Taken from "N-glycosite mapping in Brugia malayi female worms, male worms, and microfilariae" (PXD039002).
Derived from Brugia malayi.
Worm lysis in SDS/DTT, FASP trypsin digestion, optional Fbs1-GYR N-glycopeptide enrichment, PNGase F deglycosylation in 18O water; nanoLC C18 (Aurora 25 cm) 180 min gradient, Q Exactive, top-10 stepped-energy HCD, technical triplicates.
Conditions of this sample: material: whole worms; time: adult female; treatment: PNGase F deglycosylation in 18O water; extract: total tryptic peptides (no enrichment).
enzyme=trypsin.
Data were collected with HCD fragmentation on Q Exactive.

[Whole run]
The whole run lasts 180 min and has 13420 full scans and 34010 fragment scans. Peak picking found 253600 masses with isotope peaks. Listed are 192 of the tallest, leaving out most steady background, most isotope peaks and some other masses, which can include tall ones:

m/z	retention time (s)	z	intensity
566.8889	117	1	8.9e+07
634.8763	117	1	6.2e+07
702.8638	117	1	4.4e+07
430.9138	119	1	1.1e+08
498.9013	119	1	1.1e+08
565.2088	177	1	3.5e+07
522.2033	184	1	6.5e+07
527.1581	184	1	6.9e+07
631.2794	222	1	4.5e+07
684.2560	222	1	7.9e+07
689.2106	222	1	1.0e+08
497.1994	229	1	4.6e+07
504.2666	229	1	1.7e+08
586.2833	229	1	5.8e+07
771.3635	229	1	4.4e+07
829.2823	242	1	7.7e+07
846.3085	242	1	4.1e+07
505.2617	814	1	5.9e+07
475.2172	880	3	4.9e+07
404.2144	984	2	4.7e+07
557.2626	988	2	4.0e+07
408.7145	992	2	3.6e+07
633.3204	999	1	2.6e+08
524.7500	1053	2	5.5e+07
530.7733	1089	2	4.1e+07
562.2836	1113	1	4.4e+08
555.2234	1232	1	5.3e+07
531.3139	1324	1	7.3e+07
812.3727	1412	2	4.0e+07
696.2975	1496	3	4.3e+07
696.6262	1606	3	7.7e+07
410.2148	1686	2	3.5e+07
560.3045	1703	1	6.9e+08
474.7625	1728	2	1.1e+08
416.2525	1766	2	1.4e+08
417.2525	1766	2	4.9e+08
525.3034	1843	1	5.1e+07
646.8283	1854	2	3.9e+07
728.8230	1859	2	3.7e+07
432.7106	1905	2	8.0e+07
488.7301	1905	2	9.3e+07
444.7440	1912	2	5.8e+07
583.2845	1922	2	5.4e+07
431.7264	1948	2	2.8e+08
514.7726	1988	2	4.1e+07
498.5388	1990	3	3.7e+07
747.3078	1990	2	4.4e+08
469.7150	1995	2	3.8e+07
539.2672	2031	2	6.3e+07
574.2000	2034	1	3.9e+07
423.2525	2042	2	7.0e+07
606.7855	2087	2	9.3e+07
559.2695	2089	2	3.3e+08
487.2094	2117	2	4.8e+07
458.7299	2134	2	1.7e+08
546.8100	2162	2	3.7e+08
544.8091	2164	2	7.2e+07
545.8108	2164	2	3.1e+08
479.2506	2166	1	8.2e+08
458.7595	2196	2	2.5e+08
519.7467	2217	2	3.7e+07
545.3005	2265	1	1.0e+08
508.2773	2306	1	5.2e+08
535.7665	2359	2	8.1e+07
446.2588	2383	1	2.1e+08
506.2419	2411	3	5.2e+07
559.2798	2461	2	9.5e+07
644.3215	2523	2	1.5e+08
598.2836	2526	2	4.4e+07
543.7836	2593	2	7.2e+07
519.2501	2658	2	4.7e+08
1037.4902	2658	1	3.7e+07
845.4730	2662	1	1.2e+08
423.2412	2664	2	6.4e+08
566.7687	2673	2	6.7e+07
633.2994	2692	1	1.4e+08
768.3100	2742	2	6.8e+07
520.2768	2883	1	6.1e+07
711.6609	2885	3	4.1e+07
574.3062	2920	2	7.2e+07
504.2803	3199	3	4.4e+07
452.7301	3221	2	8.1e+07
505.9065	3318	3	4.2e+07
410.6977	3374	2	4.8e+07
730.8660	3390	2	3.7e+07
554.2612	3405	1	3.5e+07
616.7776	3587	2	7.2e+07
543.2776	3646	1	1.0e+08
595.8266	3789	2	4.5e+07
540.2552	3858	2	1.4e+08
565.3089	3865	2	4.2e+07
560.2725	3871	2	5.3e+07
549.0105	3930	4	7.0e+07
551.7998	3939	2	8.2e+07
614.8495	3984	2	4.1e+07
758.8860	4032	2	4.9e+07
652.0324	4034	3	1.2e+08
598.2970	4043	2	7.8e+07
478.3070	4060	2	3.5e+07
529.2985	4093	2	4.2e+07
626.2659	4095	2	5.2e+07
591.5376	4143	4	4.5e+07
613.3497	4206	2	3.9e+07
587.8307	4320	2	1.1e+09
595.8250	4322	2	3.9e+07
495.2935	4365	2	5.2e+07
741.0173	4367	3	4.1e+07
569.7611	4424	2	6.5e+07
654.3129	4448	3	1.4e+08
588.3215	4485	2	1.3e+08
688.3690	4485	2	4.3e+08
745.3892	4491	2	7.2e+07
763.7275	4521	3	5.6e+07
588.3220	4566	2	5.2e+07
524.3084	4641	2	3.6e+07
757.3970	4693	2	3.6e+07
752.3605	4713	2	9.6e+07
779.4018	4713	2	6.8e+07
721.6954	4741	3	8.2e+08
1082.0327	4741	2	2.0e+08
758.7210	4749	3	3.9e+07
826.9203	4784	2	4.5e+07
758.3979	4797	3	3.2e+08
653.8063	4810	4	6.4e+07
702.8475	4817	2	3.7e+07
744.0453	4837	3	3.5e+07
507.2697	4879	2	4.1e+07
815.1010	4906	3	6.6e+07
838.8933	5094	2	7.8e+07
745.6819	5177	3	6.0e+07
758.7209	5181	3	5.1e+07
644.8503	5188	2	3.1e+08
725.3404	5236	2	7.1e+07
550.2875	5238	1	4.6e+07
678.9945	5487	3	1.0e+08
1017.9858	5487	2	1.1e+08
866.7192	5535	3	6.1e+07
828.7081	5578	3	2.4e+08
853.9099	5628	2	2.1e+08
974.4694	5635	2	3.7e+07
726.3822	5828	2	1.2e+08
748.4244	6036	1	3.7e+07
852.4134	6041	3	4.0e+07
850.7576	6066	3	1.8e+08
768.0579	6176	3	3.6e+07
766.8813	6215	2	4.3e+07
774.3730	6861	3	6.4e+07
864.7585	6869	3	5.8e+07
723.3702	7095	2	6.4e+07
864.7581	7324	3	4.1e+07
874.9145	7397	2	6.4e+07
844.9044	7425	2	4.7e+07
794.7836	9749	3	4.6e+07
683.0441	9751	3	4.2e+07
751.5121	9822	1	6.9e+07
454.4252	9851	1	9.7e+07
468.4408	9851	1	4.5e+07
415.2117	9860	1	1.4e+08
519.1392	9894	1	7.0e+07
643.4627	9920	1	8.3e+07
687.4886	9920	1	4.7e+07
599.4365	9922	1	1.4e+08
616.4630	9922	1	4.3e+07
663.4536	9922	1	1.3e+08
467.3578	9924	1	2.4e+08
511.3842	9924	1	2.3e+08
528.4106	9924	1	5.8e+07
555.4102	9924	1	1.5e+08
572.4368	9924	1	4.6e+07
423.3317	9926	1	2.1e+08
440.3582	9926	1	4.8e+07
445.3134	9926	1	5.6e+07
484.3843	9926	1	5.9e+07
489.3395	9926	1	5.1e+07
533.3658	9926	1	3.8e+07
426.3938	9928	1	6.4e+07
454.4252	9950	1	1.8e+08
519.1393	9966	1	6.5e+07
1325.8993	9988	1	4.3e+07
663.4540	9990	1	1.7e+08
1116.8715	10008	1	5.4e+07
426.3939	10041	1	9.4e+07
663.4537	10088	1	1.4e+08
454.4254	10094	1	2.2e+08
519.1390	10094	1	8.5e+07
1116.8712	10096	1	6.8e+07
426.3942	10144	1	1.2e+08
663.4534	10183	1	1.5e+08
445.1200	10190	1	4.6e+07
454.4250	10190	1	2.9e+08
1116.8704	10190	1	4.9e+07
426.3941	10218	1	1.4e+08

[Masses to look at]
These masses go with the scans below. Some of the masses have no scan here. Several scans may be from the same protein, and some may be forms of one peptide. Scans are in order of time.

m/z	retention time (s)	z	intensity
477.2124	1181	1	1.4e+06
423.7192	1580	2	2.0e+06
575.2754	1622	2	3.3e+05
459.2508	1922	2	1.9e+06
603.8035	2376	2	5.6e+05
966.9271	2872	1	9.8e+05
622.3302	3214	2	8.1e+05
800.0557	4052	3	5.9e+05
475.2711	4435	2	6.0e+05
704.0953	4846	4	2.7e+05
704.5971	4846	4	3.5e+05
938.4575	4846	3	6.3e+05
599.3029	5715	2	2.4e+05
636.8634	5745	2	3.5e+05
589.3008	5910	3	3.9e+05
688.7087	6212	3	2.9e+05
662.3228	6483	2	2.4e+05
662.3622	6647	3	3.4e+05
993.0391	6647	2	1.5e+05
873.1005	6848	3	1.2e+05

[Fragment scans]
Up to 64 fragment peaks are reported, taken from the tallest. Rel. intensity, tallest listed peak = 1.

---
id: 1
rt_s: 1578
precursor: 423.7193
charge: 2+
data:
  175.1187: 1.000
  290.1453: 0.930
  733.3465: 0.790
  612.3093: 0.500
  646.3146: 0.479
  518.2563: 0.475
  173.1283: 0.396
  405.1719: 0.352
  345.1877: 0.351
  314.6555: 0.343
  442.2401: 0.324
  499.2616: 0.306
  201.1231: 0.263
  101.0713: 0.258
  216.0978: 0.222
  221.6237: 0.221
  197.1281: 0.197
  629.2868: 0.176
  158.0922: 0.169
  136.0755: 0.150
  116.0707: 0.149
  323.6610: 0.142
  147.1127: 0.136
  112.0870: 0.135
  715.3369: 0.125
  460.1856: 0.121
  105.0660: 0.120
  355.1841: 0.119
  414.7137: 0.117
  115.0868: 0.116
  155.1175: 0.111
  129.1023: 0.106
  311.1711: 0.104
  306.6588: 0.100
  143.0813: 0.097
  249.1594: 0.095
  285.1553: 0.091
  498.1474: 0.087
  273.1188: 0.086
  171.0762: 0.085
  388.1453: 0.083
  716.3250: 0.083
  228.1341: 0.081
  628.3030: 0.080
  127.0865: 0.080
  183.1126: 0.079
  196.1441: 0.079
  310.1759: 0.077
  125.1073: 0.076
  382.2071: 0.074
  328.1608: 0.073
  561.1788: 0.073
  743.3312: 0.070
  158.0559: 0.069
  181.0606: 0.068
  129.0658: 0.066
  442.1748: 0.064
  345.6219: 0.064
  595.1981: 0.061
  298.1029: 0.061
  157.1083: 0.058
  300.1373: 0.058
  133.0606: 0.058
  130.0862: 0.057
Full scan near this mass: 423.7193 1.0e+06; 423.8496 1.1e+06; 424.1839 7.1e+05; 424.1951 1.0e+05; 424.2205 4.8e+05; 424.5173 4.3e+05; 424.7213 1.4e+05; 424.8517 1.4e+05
Call: LSQLDDR (confident)
Peak identities: {"175.1187": "y1", "290.1453": "y2", "733.3465": "y6", "646.3146": "y5", "518.2563": "y4", "173.1283": "a2", "405.1719": "y3", "314.6555": "y5-H2O^2", "201.1231": "b2", "101.0713": "imm. Q", "216.0978": "int. SQ", "629.2868": "y5-NH3", "158.0922": "y1-NH3", "323.6610": "y5^2", "112.0870": "imm. R-NH3", "715.3369": "y6-H2O", "414.7137": "p-H2O^2", "311.1711": "b3-H2O", "273.1188": "y2-NH3", "388.1453": "y3-NH3", "716.3250": "y6-NH3", "628.3030": "y5-H2O", "183.1126": "b2-H2O", "157.1083": "y1-H2O"}

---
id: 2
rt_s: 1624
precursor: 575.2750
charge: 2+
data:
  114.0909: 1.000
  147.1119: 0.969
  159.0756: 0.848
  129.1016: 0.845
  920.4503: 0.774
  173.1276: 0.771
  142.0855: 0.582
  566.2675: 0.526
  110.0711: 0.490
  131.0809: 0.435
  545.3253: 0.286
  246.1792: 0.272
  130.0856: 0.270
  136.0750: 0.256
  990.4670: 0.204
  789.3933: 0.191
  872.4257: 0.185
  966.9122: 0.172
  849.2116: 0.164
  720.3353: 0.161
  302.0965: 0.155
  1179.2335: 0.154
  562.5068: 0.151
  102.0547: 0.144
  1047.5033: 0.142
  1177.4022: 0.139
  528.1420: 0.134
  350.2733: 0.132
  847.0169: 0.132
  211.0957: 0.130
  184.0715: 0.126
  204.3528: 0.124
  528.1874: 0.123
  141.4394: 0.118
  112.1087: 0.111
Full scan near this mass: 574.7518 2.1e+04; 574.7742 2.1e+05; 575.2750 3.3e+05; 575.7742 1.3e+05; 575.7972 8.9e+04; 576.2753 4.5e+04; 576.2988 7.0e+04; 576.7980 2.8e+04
Call: TGSNEDEGIVK as its M+1 isotope (confident)
Peak identities: {"147.1119": "y1", "159.0756": "b2", "129.1016": "y1-H2O", "131.0809": "a2", "545.3253": "y5", "246.1792": "y2", "130.0856": "y1-NH3", "990.4670": "y9", "789.3933": "y7", "302.0965": "int. DEG", "102.0547": "imm. E"}

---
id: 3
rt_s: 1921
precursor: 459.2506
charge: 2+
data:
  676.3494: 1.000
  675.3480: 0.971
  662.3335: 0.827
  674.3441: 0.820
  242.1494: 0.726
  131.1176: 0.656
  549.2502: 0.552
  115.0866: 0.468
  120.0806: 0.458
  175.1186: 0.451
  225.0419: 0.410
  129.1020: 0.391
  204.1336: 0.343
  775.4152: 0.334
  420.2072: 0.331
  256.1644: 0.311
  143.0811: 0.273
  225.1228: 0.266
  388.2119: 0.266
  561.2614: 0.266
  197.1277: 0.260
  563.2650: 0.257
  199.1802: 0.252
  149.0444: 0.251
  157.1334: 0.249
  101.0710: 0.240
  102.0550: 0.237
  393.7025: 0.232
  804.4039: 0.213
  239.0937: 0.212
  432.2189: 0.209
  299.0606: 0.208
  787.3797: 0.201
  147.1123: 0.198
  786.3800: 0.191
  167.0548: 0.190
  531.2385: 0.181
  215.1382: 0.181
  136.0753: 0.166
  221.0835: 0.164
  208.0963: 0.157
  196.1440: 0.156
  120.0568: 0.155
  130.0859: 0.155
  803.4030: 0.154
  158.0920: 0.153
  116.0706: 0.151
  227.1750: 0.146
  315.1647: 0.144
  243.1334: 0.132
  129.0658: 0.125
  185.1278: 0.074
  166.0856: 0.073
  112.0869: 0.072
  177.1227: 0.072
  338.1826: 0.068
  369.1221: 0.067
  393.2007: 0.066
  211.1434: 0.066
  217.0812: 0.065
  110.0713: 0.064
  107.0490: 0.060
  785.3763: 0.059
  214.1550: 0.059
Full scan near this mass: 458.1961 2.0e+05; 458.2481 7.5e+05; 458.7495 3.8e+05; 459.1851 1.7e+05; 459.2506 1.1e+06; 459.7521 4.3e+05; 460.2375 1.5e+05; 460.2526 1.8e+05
Call: AAILESEGK (confident)
Peak identities: {"662.3335": "y6", "549.2502": "y5", "115.0866": "a2", "129.1020": "y1-H2O", "204.1336": "y2", "775.4152": "y7", "420.2072": "y4", "256.1644": "b3", "143.0811": "b2", "388.2119": "y7^2", "102.0550": "imm. E", "147.1123": "y1", "531.2385": "y5-H2O", "130.0859": "y1-NH3", "315.1647": "y3-H2O"}

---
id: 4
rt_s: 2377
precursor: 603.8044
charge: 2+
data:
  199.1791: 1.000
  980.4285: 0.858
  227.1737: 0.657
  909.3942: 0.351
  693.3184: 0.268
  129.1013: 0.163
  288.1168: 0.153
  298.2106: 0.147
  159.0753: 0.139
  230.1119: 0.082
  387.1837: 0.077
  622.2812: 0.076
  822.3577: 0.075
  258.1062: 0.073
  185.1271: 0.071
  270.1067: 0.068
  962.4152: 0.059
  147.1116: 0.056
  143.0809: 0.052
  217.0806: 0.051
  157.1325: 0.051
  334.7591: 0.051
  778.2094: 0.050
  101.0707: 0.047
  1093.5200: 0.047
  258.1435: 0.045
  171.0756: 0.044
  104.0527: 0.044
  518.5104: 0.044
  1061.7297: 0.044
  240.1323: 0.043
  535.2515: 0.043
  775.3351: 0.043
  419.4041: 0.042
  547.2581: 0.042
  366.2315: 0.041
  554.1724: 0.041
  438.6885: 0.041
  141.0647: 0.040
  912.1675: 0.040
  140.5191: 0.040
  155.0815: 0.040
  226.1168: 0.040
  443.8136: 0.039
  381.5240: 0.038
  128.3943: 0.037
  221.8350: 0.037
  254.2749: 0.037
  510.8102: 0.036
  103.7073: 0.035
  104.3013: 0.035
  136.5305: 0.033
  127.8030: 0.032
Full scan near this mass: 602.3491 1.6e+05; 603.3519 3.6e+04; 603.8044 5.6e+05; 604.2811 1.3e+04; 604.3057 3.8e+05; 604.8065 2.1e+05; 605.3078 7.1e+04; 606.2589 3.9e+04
Call: ILASEASMQEK (confident)
Peak identities: {"199.1791": "a2", "980.4285": "y9", "227.1737": "b2", "909.3942": "y8", "693.3184": "y6", "129.1013": "y1-H2O", "288.1168": "int. ASE", "298.2106": "b3", "159.0753": "int. AS", "230.1119": "int. QE-CO", "387.1837": "y3-NH3", "622.2812": "y5", "822.3577": "y7", "258.1062": "int. QE", "185.1271": "int. LA", "270.1067": "int. ASE-H2O", "962.4152": "y9-H2O", "147.1116": "y1", "217.0806": "int. SE", "157.1325": "int. LA-CO", "101.0707": "imm. Q", "1093.5200": "y10", "258.1435": "y2-H2O", "104.0527": "imm. M", "535.2515": "y4", "547.2581": "y10^2", "141.0647": "int. AS-H2O"}

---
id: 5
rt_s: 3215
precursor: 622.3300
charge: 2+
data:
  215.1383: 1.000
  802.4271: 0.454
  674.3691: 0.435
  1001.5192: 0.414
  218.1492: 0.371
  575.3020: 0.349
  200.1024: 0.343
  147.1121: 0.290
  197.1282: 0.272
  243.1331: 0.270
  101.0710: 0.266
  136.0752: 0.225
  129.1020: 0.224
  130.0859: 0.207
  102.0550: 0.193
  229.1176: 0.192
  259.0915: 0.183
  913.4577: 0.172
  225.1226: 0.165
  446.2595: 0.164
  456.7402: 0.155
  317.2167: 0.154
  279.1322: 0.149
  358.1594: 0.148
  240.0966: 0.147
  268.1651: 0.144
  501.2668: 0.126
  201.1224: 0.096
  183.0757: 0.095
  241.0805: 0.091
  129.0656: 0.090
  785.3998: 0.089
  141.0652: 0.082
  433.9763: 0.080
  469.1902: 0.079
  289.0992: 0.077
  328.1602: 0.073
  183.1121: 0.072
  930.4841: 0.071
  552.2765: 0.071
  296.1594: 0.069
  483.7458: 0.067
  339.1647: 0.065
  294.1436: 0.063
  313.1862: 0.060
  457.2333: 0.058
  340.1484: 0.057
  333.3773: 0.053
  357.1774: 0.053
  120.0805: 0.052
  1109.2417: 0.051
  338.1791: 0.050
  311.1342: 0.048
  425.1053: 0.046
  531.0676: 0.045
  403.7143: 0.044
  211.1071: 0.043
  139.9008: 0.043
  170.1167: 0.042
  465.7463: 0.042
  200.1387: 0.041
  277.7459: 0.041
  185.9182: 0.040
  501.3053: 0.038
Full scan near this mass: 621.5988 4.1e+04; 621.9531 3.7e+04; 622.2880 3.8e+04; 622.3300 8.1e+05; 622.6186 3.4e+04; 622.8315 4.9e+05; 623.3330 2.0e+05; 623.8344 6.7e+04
Call: ELAQQVEEVAK (confident)
Peak identities: {"215.1383": "a2", "802.4271": "y7", "674.3691": "y6", "1001.5192": "y9", "218.1492": "y2", "575.3020": "y5", "200.1024": "int. AQ", "147.1121": "y1", "243.1331": "b2", "101.0710": "imm. Q", "129.1020": "y1-H2O", "130.0859": "y1-NH3", "102.0550": "a1", "229.1176": "int. VE", "259.0915": "int. EE", "913.4577": "y8-NH3", "225.1226": "b2-H2O", "446.2595": "y4", "456.7402": "y8-H2O^2", "317.2167": "y3", "358.1594": "int. VEE", "501.2668": "y9^2", "201.1224": "y2-NH3", "241.0805": "int. EE-H2O", "785.3998": "y7-NH3", "328.1602": "int. AQQ", "930.4841": "y8", "552.2765": "b5-H2O", "296.1594": "b3-H2O", "339.1647": "int. QVE-H2O", "313.1862": "int. LAQ", "457.2333": "y8-NH3^2", "340.1484": "int. VEE-H2O", "357.1774": "int. QVE", "211.1071": "int. VE-H2O", "465.7463": "y8^2", "200.1387": "y2-H2O"}

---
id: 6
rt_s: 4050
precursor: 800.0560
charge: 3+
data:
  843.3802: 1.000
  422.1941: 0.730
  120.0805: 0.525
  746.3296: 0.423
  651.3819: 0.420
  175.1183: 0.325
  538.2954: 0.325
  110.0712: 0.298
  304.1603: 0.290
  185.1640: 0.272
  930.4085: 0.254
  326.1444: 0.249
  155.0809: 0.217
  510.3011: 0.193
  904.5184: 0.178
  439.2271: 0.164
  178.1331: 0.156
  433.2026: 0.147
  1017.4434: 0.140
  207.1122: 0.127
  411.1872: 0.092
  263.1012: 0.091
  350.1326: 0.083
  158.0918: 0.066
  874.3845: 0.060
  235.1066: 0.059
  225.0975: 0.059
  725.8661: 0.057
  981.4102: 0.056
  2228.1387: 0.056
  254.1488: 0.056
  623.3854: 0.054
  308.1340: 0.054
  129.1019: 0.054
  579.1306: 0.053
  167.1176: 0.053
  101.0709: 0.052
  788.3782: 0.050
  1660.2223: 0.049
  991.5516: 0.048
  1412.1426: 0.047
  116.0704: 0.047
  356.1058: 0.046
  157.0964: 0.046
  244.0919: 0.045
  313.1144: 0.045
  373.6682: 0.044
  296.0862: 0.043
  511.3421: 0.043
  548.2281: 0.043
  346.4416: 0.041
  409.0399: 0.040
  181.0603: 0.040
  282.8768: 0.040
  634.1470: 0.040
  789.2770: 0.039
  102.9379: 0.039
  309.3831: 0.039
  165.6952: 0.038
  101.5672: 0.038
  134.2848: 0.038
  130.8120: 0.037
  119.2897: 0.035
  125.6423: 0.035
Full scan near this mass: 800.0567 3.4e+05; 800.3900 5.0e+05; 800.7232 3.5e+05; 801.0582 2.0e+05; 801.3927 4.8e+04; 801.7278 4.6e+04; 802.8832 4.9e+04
Call: LVTSHIPGVSFDQSSPPTDEER (confident)
Peak identities: {"843.3802": "y7", "422.1941": "y7^2", "120.0805": "imm. F", "746.3296": "y6", "651.3819": "b6", "175.1183": "y1", "538.2954": "b5", "110.0712": "imm. H", "304.1603": "y2", "185.1640": "a2", "930.4085": "y8", "326.1444": "int. TSH", "155.0809": "int. PG", "510.3011": "a5", "904.5184": "b9", "439.2271": "int. TSHI", "433.2026": "y3", "1017.4434": "y9", "207.1122": "int. SF-CO", "411.1872": "int. PPTD", "263.1012": "int. FD", "350.1326": "int. SFD", "158.0918": "y1-NH3", "874.3845": "y16^2", "235.1066": "int. SF", "225.0975": "int. SH", "725.8661": "b14-H2O^2", "254.1488": "int. PGV", "623.3854": "a6", "308.1340": "int. TSH-H2O", "129.1019": "int. GV-CO", "101.0709": "imm. Q", "991.5516": "b10", "157.0964": "int. GV", "244.0919": "int. DQ", "373.6682": "y6^2", "548.2281": "y4"}

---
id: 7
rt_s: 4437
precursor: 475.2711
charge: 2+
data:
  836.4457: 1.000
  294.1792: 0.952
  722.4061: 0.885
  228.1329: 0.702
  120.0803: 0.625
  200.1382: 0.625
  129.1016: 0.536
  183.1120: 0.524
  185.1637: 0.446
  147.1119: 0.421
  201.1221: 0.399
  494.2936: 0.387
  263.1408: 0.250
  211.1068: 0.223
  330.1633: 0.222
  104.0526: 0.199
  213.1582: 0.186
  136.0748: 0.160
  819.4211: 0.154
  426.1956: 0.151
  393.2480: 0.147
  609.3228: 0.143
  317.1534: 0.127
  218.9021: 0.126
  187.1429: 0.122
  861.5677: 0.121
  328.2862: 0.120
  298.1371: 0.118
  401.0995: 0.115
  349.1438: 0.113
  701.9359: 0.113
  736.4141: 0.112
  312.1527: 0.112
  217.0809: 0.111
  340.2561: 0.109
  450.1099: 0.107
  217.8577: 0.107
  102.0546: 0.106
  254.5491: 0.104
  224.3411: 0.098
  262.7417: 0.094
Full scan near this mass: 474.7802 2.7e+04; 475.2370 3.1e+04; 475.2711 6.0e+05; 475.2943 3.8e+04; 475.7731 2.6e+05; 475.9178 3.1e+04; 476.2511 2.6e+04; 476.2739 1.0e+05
Call: INLDTVFK (confident)
Peak identities: {"836.4457": "y7", "294.1792": "y2", "722.4061": "y6", "228.1329": "b2", "120.0803": "imm. F", "200.1382": "a2", "129.1016": "y1-H2O", "183.1120": "int. TV-H2O", "147.1119": "y1", "201.1221": "int. TV", "494.2936": "y4", "211.1068": "b2-NH3", "330.1633": "int. LDT", "819.4211": "y7-NH3", "393.2480": "y3", "609.3228": "y5", "312.1527": "int. LDT-H2O", "217.0809": "int. DT"}

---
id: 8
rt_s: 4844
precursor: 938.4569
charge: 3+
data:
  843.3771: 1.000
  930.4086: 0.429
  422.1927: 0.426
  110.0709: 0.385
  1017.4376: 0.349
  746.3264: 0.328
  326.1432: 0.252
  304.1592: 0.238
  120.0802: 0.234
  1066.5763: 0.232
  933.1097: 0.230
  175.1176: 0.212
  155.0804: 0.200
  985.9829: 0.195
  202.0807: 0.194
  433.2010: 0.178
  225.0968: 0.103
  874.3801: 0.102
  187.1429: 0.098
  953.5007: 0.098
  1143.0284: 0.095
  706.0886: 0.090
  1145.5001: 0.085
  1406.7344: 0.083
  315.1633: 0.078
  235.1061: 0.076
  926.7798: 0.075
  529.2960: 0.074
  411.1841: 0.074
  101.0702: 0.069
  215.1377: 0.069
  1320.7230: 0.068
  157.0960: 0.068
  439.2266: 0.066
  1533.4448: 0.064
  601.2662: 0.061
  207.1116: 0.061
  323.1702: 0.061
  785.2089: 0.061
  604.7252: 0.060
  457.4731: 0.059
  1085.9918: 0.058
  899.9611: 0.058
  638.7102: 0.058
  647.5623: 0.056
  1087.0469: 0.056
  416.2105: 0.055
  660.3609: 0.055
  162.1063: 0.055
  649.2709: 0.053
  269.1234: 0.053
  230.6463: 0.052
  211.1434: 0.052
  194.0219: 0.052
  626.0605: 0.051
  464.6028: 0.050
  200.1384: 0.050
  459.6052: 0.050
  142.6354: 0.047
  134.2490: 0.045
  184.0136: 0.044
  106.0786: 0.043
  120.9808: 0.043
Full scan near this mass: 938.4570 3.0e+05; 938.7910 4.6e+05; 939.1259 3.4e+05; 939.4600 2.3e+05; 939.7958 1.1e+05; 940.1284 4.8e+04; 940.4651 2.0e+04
Compared with scan 6, this peptide measures about 415.20 Da heavier. The peaks in common include that scan's y2, y3, y6, y7, y7^2, y8, y9 and y16^2. Moved by the same mass: that scan's b5 to 953.5007 (b9 here), b6 to 1066.5763 (b10 here).
Call: LTSNLVTSHIPGVSFDQSSPPTDEER (confident)
Peak identities: {"843.3771": "y7", "930.4086": "y8", "422.1927": "y7^2", "110.0709": "imm. H", "1017.4376": "y9", "746.3264": "y6", "326.1432": "int. TSH", "304.1592": "y2", "120.0802": "imm. F", "1066.5763": "b10", "175.1176": "y1", "155.0804": "int. PG", "985.9829": "b19^2", "202.0807": "int. SN", "433.2010": "y3", "225.0968": "int. SH", "874.3801": "y16^2", "187.1429": "a2", "953.5007": "b9", "1143.0284": "y21^2", "1145.5001": "y10", "315.1633": "int. SNL", "235.1061": "int. SF", "529.2960": "b5", "411.1841": "int. PPTD", "101.0702": "imm. Q", "215.1377": "b2", "157.0960": "int. GV", "439.2266": "int. TSHI", "207.1116": "int. SF-CO", "416.2105": "b4", "660.3609": "b13^2", "649.2709": "y5", "211.1434": "int. IP"}

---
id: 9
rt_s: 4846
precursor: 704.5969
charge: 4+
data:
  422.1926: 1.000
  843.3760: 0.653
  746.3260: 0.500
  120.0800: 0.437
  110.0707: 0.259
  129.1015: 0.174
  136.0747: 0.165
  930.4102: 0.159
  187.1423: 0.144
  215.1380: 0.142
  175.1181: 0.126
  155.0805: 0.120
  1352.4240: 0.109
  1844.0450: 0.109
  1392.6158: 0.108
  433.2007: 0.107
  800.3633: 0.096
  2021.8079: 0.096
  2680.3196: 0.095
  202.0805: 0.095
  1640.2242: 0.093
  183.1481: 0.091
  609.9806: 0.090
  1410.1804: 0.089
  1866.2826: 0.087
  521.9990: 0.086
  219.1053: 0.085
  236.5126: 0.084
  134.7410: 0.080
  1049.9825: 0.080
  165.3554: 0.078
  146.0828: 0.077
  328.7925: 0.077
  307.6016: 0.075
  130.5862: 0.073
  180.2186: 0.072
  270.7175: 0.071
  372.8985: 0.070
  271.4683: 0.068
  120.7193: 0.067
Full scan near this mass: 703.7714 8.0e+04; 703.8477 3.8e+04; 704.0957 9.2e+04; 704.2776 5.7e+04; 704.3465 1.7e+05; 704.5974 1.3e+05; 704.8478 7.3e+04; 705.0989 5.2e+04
Call: LTSNLVTSHIPGVSFDQSSPPTDEER as its M+2 isotope (possible)
Peak identities: {"422.1926": "y7^2", "843.3760": "y7", "746.3260": "y6", "120.0800": "imm. F", "110.0707": "imm. H", "930.4102": "y8", "187.1423": "a2", "215.1380": "b2", "175.1181": "y1", "155.0805": "int. PG", "433.2007": "y3", "202.0805": "int. SN"}

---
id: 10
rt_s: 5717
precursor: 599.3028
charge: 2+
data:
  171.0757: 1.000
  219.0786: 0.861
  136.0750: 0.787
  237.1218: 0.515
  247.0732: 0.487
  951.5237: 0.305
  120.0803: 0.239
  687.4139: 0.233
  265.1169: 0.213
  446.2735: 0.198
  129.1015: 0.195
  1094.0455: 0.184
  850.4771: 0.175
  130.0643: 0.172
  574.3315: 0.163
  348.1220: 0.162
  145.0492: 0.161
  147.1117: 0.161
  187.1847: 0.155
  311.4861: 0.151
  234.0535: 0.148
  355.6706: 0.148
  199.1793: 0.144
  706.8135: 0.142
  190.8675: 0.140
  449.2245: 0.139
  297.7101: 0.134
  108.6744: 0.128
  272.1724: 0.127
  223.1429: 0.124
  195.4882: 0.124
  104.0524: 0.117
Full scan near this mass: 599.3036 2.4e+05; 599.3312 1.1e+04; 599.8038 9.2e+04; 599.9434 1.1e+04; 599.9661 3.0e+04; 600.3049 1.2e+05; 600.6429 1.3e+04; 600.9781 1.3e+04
Call: DMTYIQWLK (confident)
Peak identities: {"219.0786": "a2", "136.0750": "imm. Y", "237.1218": "int. TY-CO", "247.0732": "b2", "951.5237": "y7", "687.4139": "y5", "265.1169": "int. TY", "446.2735": "y3", "129.1015": "y1-H2O", "850.4771": "y6", "574.3315": "y4", "348.1220": "b3", "147.1117": "y1", "104.0524": "imm. M"}

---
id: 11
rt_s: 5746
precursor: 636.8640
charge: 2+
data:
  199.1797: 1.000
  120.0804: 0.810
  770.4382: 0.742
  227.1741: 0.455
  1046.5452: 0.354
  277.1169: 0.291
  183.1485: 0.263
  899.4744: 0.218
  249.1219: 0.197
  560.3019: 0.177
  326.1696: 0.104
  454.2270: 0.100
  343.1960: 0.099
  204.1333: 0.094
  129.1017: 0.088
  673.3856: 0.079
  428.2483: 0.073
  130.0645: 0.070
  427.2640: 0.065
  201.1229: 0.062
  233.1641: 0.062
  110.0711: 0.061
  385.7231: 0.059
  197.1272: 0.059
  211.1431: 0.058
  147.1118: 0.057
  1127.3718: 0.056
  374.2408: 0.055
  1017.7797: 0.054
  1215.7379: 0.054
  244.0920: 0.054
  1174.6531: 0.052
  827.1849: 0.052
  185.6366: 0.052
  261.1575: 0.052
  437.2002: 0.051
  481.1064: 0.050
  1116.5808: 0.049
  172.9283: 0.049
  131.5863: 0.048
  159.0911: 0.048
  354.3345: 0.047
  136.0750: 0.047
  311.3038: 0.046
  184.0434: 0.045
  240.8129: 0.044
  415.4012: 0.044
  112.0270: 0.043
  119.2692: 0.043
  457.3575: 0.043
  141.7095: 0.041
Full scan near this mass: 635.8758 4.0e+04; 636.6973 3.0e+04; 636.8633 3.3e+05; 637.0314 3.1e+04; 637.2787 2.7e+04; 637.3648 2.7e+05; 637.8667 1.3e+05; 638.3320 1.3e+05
Call: LLFEPLDQLGK (confident)
Peak identities: {"199.1797": "a2", "120.0804": "imm. F", "770.4382": "y7", "227.1741": "b2", "1046.5452": "y9", "277.1169": "int. FE", "183.1485": "int. PL-CO", "899.4744": "y8", "249.1219": "int. FE-CO", "560.3019": "y5", "326.1696": "int. PLD", "454.2270": "int. PLDQ", "204.1333": "y2", "129.1017": "y1-H2O", "673.3856": "y6", "428.2483": "y4-NH3", "427.2640": "y4-H2O", "233.1641": "int. LF-CO", "385.7231": "y7^2", "211.1431": "int. PL", "147.1118": "y1", "374.2408": "b3", "244.0920": "int. DQ", "261.1575": "int. LF"}

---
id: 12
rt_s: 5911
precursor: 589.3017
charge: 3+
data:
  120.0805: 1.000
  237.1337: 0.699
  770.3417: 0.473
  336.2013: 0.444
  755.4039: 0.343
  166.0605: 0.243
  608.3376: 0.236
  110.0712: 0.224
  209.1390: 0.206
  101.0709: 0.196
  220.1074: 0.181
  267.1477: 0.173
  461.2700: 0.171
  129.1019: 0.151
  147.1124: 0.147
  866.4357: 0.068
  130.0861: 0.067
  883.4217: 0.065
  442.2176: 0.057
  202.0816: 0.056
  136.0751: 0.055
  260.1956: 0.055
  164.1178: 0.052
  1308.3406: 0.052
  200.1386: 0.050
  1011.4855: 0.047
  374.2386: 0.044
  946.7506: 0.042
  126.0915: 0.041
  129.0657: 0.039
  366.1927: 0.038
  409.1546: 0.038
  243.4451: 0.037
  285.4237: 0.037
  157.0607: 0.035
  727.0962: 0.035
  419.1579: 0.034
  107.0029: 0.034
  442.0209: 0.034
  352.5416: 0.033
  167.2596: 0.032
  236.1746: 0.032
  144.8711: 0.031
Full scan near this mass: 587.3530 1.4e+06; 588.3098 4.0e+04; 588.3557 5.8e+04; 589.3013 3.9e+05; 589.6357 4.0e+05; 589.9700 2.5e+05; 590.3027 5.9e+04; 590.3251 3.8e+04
Call: VHVFGDDLQFFSNLK (confident)
Peak identities: {"120.0805": "imm. F", "237.1337": "b2", "770.3417": "b7", "336.2013": "b3", "755.4039": "y6", "608.3376": "y5", "110.0712": "imm. H", "209.1390": "a2", "101.0709": "imm. Q", "461.2700": "y4", "129.1019": "y1-H2O", "147.1124": "y1", "866.4357": "y7-NH3", "130.0861": "y1-NH3", "883.4217": "b8", "442.2176": "b8^2", "202.0816": "int. SN", "260.1956": "y2", "1011.4855": "b9", "374.2386": "y3"}

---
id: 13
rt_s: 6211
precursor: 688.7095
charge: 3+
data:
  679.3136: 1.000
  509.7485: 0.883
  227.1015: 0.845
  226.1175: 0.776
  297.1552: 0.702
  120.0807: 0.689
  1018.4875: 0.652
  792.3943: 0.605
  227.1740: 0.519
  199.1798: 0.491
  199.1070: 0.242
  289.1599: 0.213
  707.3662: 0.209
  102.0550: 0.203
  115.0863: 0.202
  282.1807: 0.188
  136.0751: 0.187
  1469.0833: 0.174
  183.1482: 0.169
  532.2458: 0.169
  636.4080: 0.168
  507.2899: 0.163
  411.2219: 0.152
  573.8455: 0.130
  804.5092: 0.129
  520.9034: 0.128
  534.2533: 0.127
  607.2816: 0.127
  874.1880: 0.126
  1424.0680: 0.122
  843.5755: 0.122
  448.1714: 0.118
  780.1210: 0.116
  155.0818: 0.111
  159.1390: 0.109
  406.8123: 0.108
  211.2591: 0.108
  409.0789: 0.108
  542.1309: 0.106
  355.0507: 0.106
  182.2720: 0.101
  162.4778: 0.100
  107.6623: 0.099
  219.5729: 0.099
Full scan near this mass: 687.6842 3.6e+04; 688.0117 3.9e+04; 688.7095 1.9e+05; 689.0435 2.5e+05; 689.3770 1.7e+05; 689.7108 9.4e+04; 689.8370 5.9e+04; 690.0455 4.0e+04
Call: ILLPQAPLAEPEIFNENR (probable)
Peak identities: {"679.3136": "y5", "509.7485": "y8^2", "227.1015": "int. EP", "226.1175": "int. PQ", "297.1552": "int. PQA", "120.0807": "imm. F", "1018.4875": "y8", "792.3943": "y6", "227.1740": "b2", "199.1798": "a2", "199.1070": "int. EP-CO", "289.1599": "y2", "102.0550": "imm. E", "282.1807": "int. APL", "532.2458": "y4", "636.4080": "b6", "507.2899": "int. PQAPL", "411.2219": "int. PLAE"}

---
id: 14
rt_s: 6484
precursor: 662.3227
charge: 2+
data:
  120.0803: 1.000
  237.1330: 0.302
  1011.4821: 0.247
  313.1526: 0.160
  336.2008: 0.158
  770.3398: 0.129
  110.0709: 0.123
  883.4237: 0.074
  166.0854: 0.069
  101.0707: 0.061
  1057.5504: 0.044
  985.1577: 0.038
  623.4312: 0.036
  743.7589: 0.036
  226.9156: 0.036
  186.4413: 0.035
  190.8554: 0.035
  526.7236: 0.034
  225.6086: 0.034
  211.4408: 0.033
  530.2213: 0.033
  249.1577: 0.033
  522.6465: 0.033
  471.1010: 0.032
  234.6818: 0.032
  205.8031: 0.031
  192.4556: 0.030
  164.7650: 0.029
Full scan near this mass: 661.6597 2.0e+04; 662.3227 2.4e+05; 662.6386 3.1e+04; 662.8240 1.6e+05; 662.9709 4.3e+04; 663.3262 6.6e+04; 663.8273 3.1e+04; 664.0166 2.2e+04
Compared with scan 12, this peptide measures about 442.25 Da lighter. Shared peaks include that scan's b2, b3, b7, b8 and b9. Shifted by that mass: scan 12's y5 to 166.0854 (y1 here), y6 to 313.1526 (y2 here).
Call: VHVFGDDLQFF (confident)
Peak identities: {"120.0803": "imm. F", "237.1330": "b2", "1011.4821": "b9", "313.1526": "y2", "336.2008": "b3", "770.3398": "b7", "110.0709": "imm. H", "883.4237": "b8", "166.0854": "y1", "101.0707": "imm. Q"}

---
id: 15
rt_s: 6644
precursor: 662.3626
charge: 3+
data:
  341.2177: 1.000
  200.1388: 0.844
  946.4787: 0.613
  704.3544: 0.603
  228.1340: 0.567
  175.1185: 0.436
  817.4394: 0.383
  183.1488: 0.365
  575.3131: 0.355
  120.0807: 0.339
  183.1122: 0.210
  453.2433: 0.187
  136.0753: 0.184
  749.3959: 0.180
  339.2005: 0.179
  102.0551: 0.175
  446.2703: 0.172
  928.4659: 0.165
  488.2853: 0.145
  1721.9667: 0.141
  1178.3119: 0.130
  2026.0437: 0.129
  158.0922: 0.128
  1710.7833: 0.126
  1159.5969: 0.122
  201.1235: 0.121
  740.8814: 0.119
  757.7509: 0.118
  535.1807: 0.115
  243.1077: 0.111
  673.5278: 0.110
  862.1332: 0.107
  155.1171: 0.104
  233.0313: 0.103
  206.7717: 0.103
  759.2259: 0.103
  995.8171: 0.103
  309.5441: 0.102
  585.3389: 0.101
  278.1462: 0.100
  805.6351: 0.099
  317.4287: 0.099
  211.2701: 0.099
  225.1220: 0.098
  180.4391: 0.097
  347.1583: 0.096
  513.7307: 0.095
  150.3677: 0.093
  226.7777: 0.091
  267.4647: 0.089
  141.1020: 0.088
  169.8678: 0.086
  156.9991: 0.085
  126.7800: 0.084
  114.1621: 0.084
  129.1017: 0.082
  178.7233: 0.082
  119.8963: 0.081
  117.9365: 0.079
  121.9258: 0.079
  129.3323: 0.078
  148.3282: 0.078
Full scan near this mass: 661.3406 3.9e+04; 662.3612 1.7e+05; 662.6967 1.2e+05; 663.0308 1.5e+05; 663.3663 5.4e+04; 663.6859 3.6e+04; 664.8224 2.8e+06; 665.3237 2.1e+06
Call: NLLFPIQNVEIEEAVTR (confident)
Peak identities: {"341.2177": "b3", "200.1388": "a2", "946.4787": "y8", "704.3544": "y6", "228.1340": "b2", "175.1185": "y1", "817.4394": "y7", "575.3131": "y5", "120.0807": "imm. F", "183.1122": "int. VT-H2O", "453.2433": "int. PIQN", "749.3959": "y13^2", "339.2005": "int. PIQ", "102.0551": "imm. E", "446.2703": "y4", "928.4659": "y8-H2O", "488.2853": "b4", "158.0922": "y1-NH3", "1159.5969": "y10", "201.1235": "int. VT", "740.8814": "y13-NH3^2", "243.1077": "int. QN", "585.3389": "b5"}

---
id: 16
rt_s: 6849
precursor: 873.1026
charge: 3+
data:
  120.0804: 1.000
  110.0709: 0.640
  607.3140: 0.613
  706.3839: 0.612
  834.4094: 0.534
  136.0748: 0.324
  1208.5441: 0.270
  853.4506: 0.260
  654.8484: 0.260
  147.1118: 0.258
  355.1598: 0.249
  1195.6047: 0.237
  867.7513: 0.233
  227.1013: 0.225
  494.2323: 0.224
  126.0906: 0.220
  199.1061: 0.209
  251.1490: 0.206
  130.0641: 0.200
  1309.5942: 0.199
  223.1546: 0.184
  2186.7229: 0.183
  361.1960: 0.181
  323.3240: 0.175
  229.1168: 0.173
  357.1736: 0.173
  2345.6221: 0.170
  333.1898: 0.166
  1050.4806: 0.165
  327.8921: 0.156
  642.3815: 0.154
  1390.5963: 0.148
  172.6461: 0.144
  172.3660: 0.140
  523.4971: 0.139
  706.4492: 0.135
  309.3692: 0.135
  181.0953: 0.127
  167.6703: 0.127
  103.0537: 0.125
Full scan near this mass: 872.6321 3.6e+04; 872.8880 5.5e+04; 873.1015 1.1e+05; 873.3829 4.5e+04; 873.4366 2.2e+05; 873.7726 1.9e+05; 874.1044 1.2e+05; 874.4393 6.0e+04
Call: HIQDLVFLDNITASDTPEQFWK (confident)
Peak identities: {"120.0804": "imm. F", "110.0709": "imm. H", "607.3140": "b5", "706.3839": "b6", "834.4094": "y6", "1208.5441": "y10", "853.4506": "b7", "654.8484": "b11^2", "147.1118": "y1", "355.1598": "int. PEQ", "1195.6047": "b10", "227.1013": "int. PE", "494.2323": "b4", "199.1061": "int. TP", "251.1490": "b2", "1309.5942": "y11", "223.1546": "a2", "361.1960": "b3-H2O", "229.1168": "int. DL", "357.1736": "int. IQD", "333.1898": "y2", "1050.4806": "y8", "181.0953": "int. TP-H2O"}

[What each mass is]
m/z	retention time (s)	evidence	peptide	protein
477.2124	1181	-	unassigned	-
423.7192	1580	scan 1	LSQLDDR	Bma-ttll-12
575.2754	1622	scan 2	TGSNEDEGIVK as its M+1 isotope	Bma-ttll-12
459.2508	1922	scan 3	AAILESEGK	bma-stl-1
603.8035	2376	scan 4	ILASEASMQEK	bma-stl-1
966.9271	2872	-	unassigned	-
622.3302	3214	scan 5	ELAQQVEEVAK	bma-ddx-17.2
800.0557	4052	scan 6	LVTSHIPGVSFDQSSPPTDEER	glycogenin glucosyltransferase (A0A0H5SBW3)
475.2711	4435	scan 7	INLDTVFK	bma-stl-1
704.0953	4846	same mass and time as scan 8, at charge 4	LTSNLVTSHIPGVSFDQSSPPTDEER	glycogenin glucosyltransferase (A0A0H5SBW3)
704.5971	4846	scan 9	LTSNLVTSHIPGVSFDQSSPPTDEER as its M+2 isotope (uncertain)	glycogenin glucosyltransferase (A0A0H5SBW3), if the peptide is right
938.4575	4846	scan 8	LTSNLVTSHIPGVSFDQSSPPTDEER	glycogenin glucosyltransferase (A0A0H5SBW3)
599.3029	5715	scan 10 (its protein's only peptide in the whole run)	DMTYIQWLK	Bm6294 (A0A0H5S8E5) (rests on one peptide)
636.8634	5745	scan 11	LLFEPLDQLGK	bma-edc-4
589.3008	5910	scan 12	VHVFGDDLQFFSNLK	Bma-ttll-12
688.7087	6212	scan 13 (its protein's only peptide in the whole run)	ILLPQAPLAEPEIFNENR	bma-snf-1 (rests on one peptide)
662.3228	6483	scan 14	VHVFGDDLQFF	Bma-ttll-12
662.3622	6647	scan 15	NLLFPIQNVEIEEAVTR	Bma-ttll-12
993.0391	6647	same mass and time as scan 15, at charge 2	NLLFPIQNVEIEEAVTR	Bma-ttll-12
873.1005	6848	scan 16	HIQDLVFLDNITASDTPEQFWK	bma-edc-4

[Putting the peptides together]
- Scans 1, 2, 12, 14 and 15: 5 peptides of BMA-TTLL-12 (Bma-ttll-12, A0A0K0J8I0). These scans cover residues 145-155, 285-301, 370-384 and 577-583 of its 718 residues.
- Scans 3, 4 and 7: 3 peptides of BMA-STL-1 (bma-stl-1, A0A0J9Y712). These scans cover residues 154-161, 215-223 and 239-249 of its 358 residues.
- Scans 6 and 8: 2 peptides of glycogenin glucosyltransferase (Bm4461, A0A0H5SBW3). These scans cover residues 243-268 of its 297 residues. Scan 9 may belong here too.
- Scans 11 and 16: 2 peptides of Bm6557 (bma-edc-4, A0A0H5S4G7). These scans cover residues 287-308 and 334-344 of its 803 residues.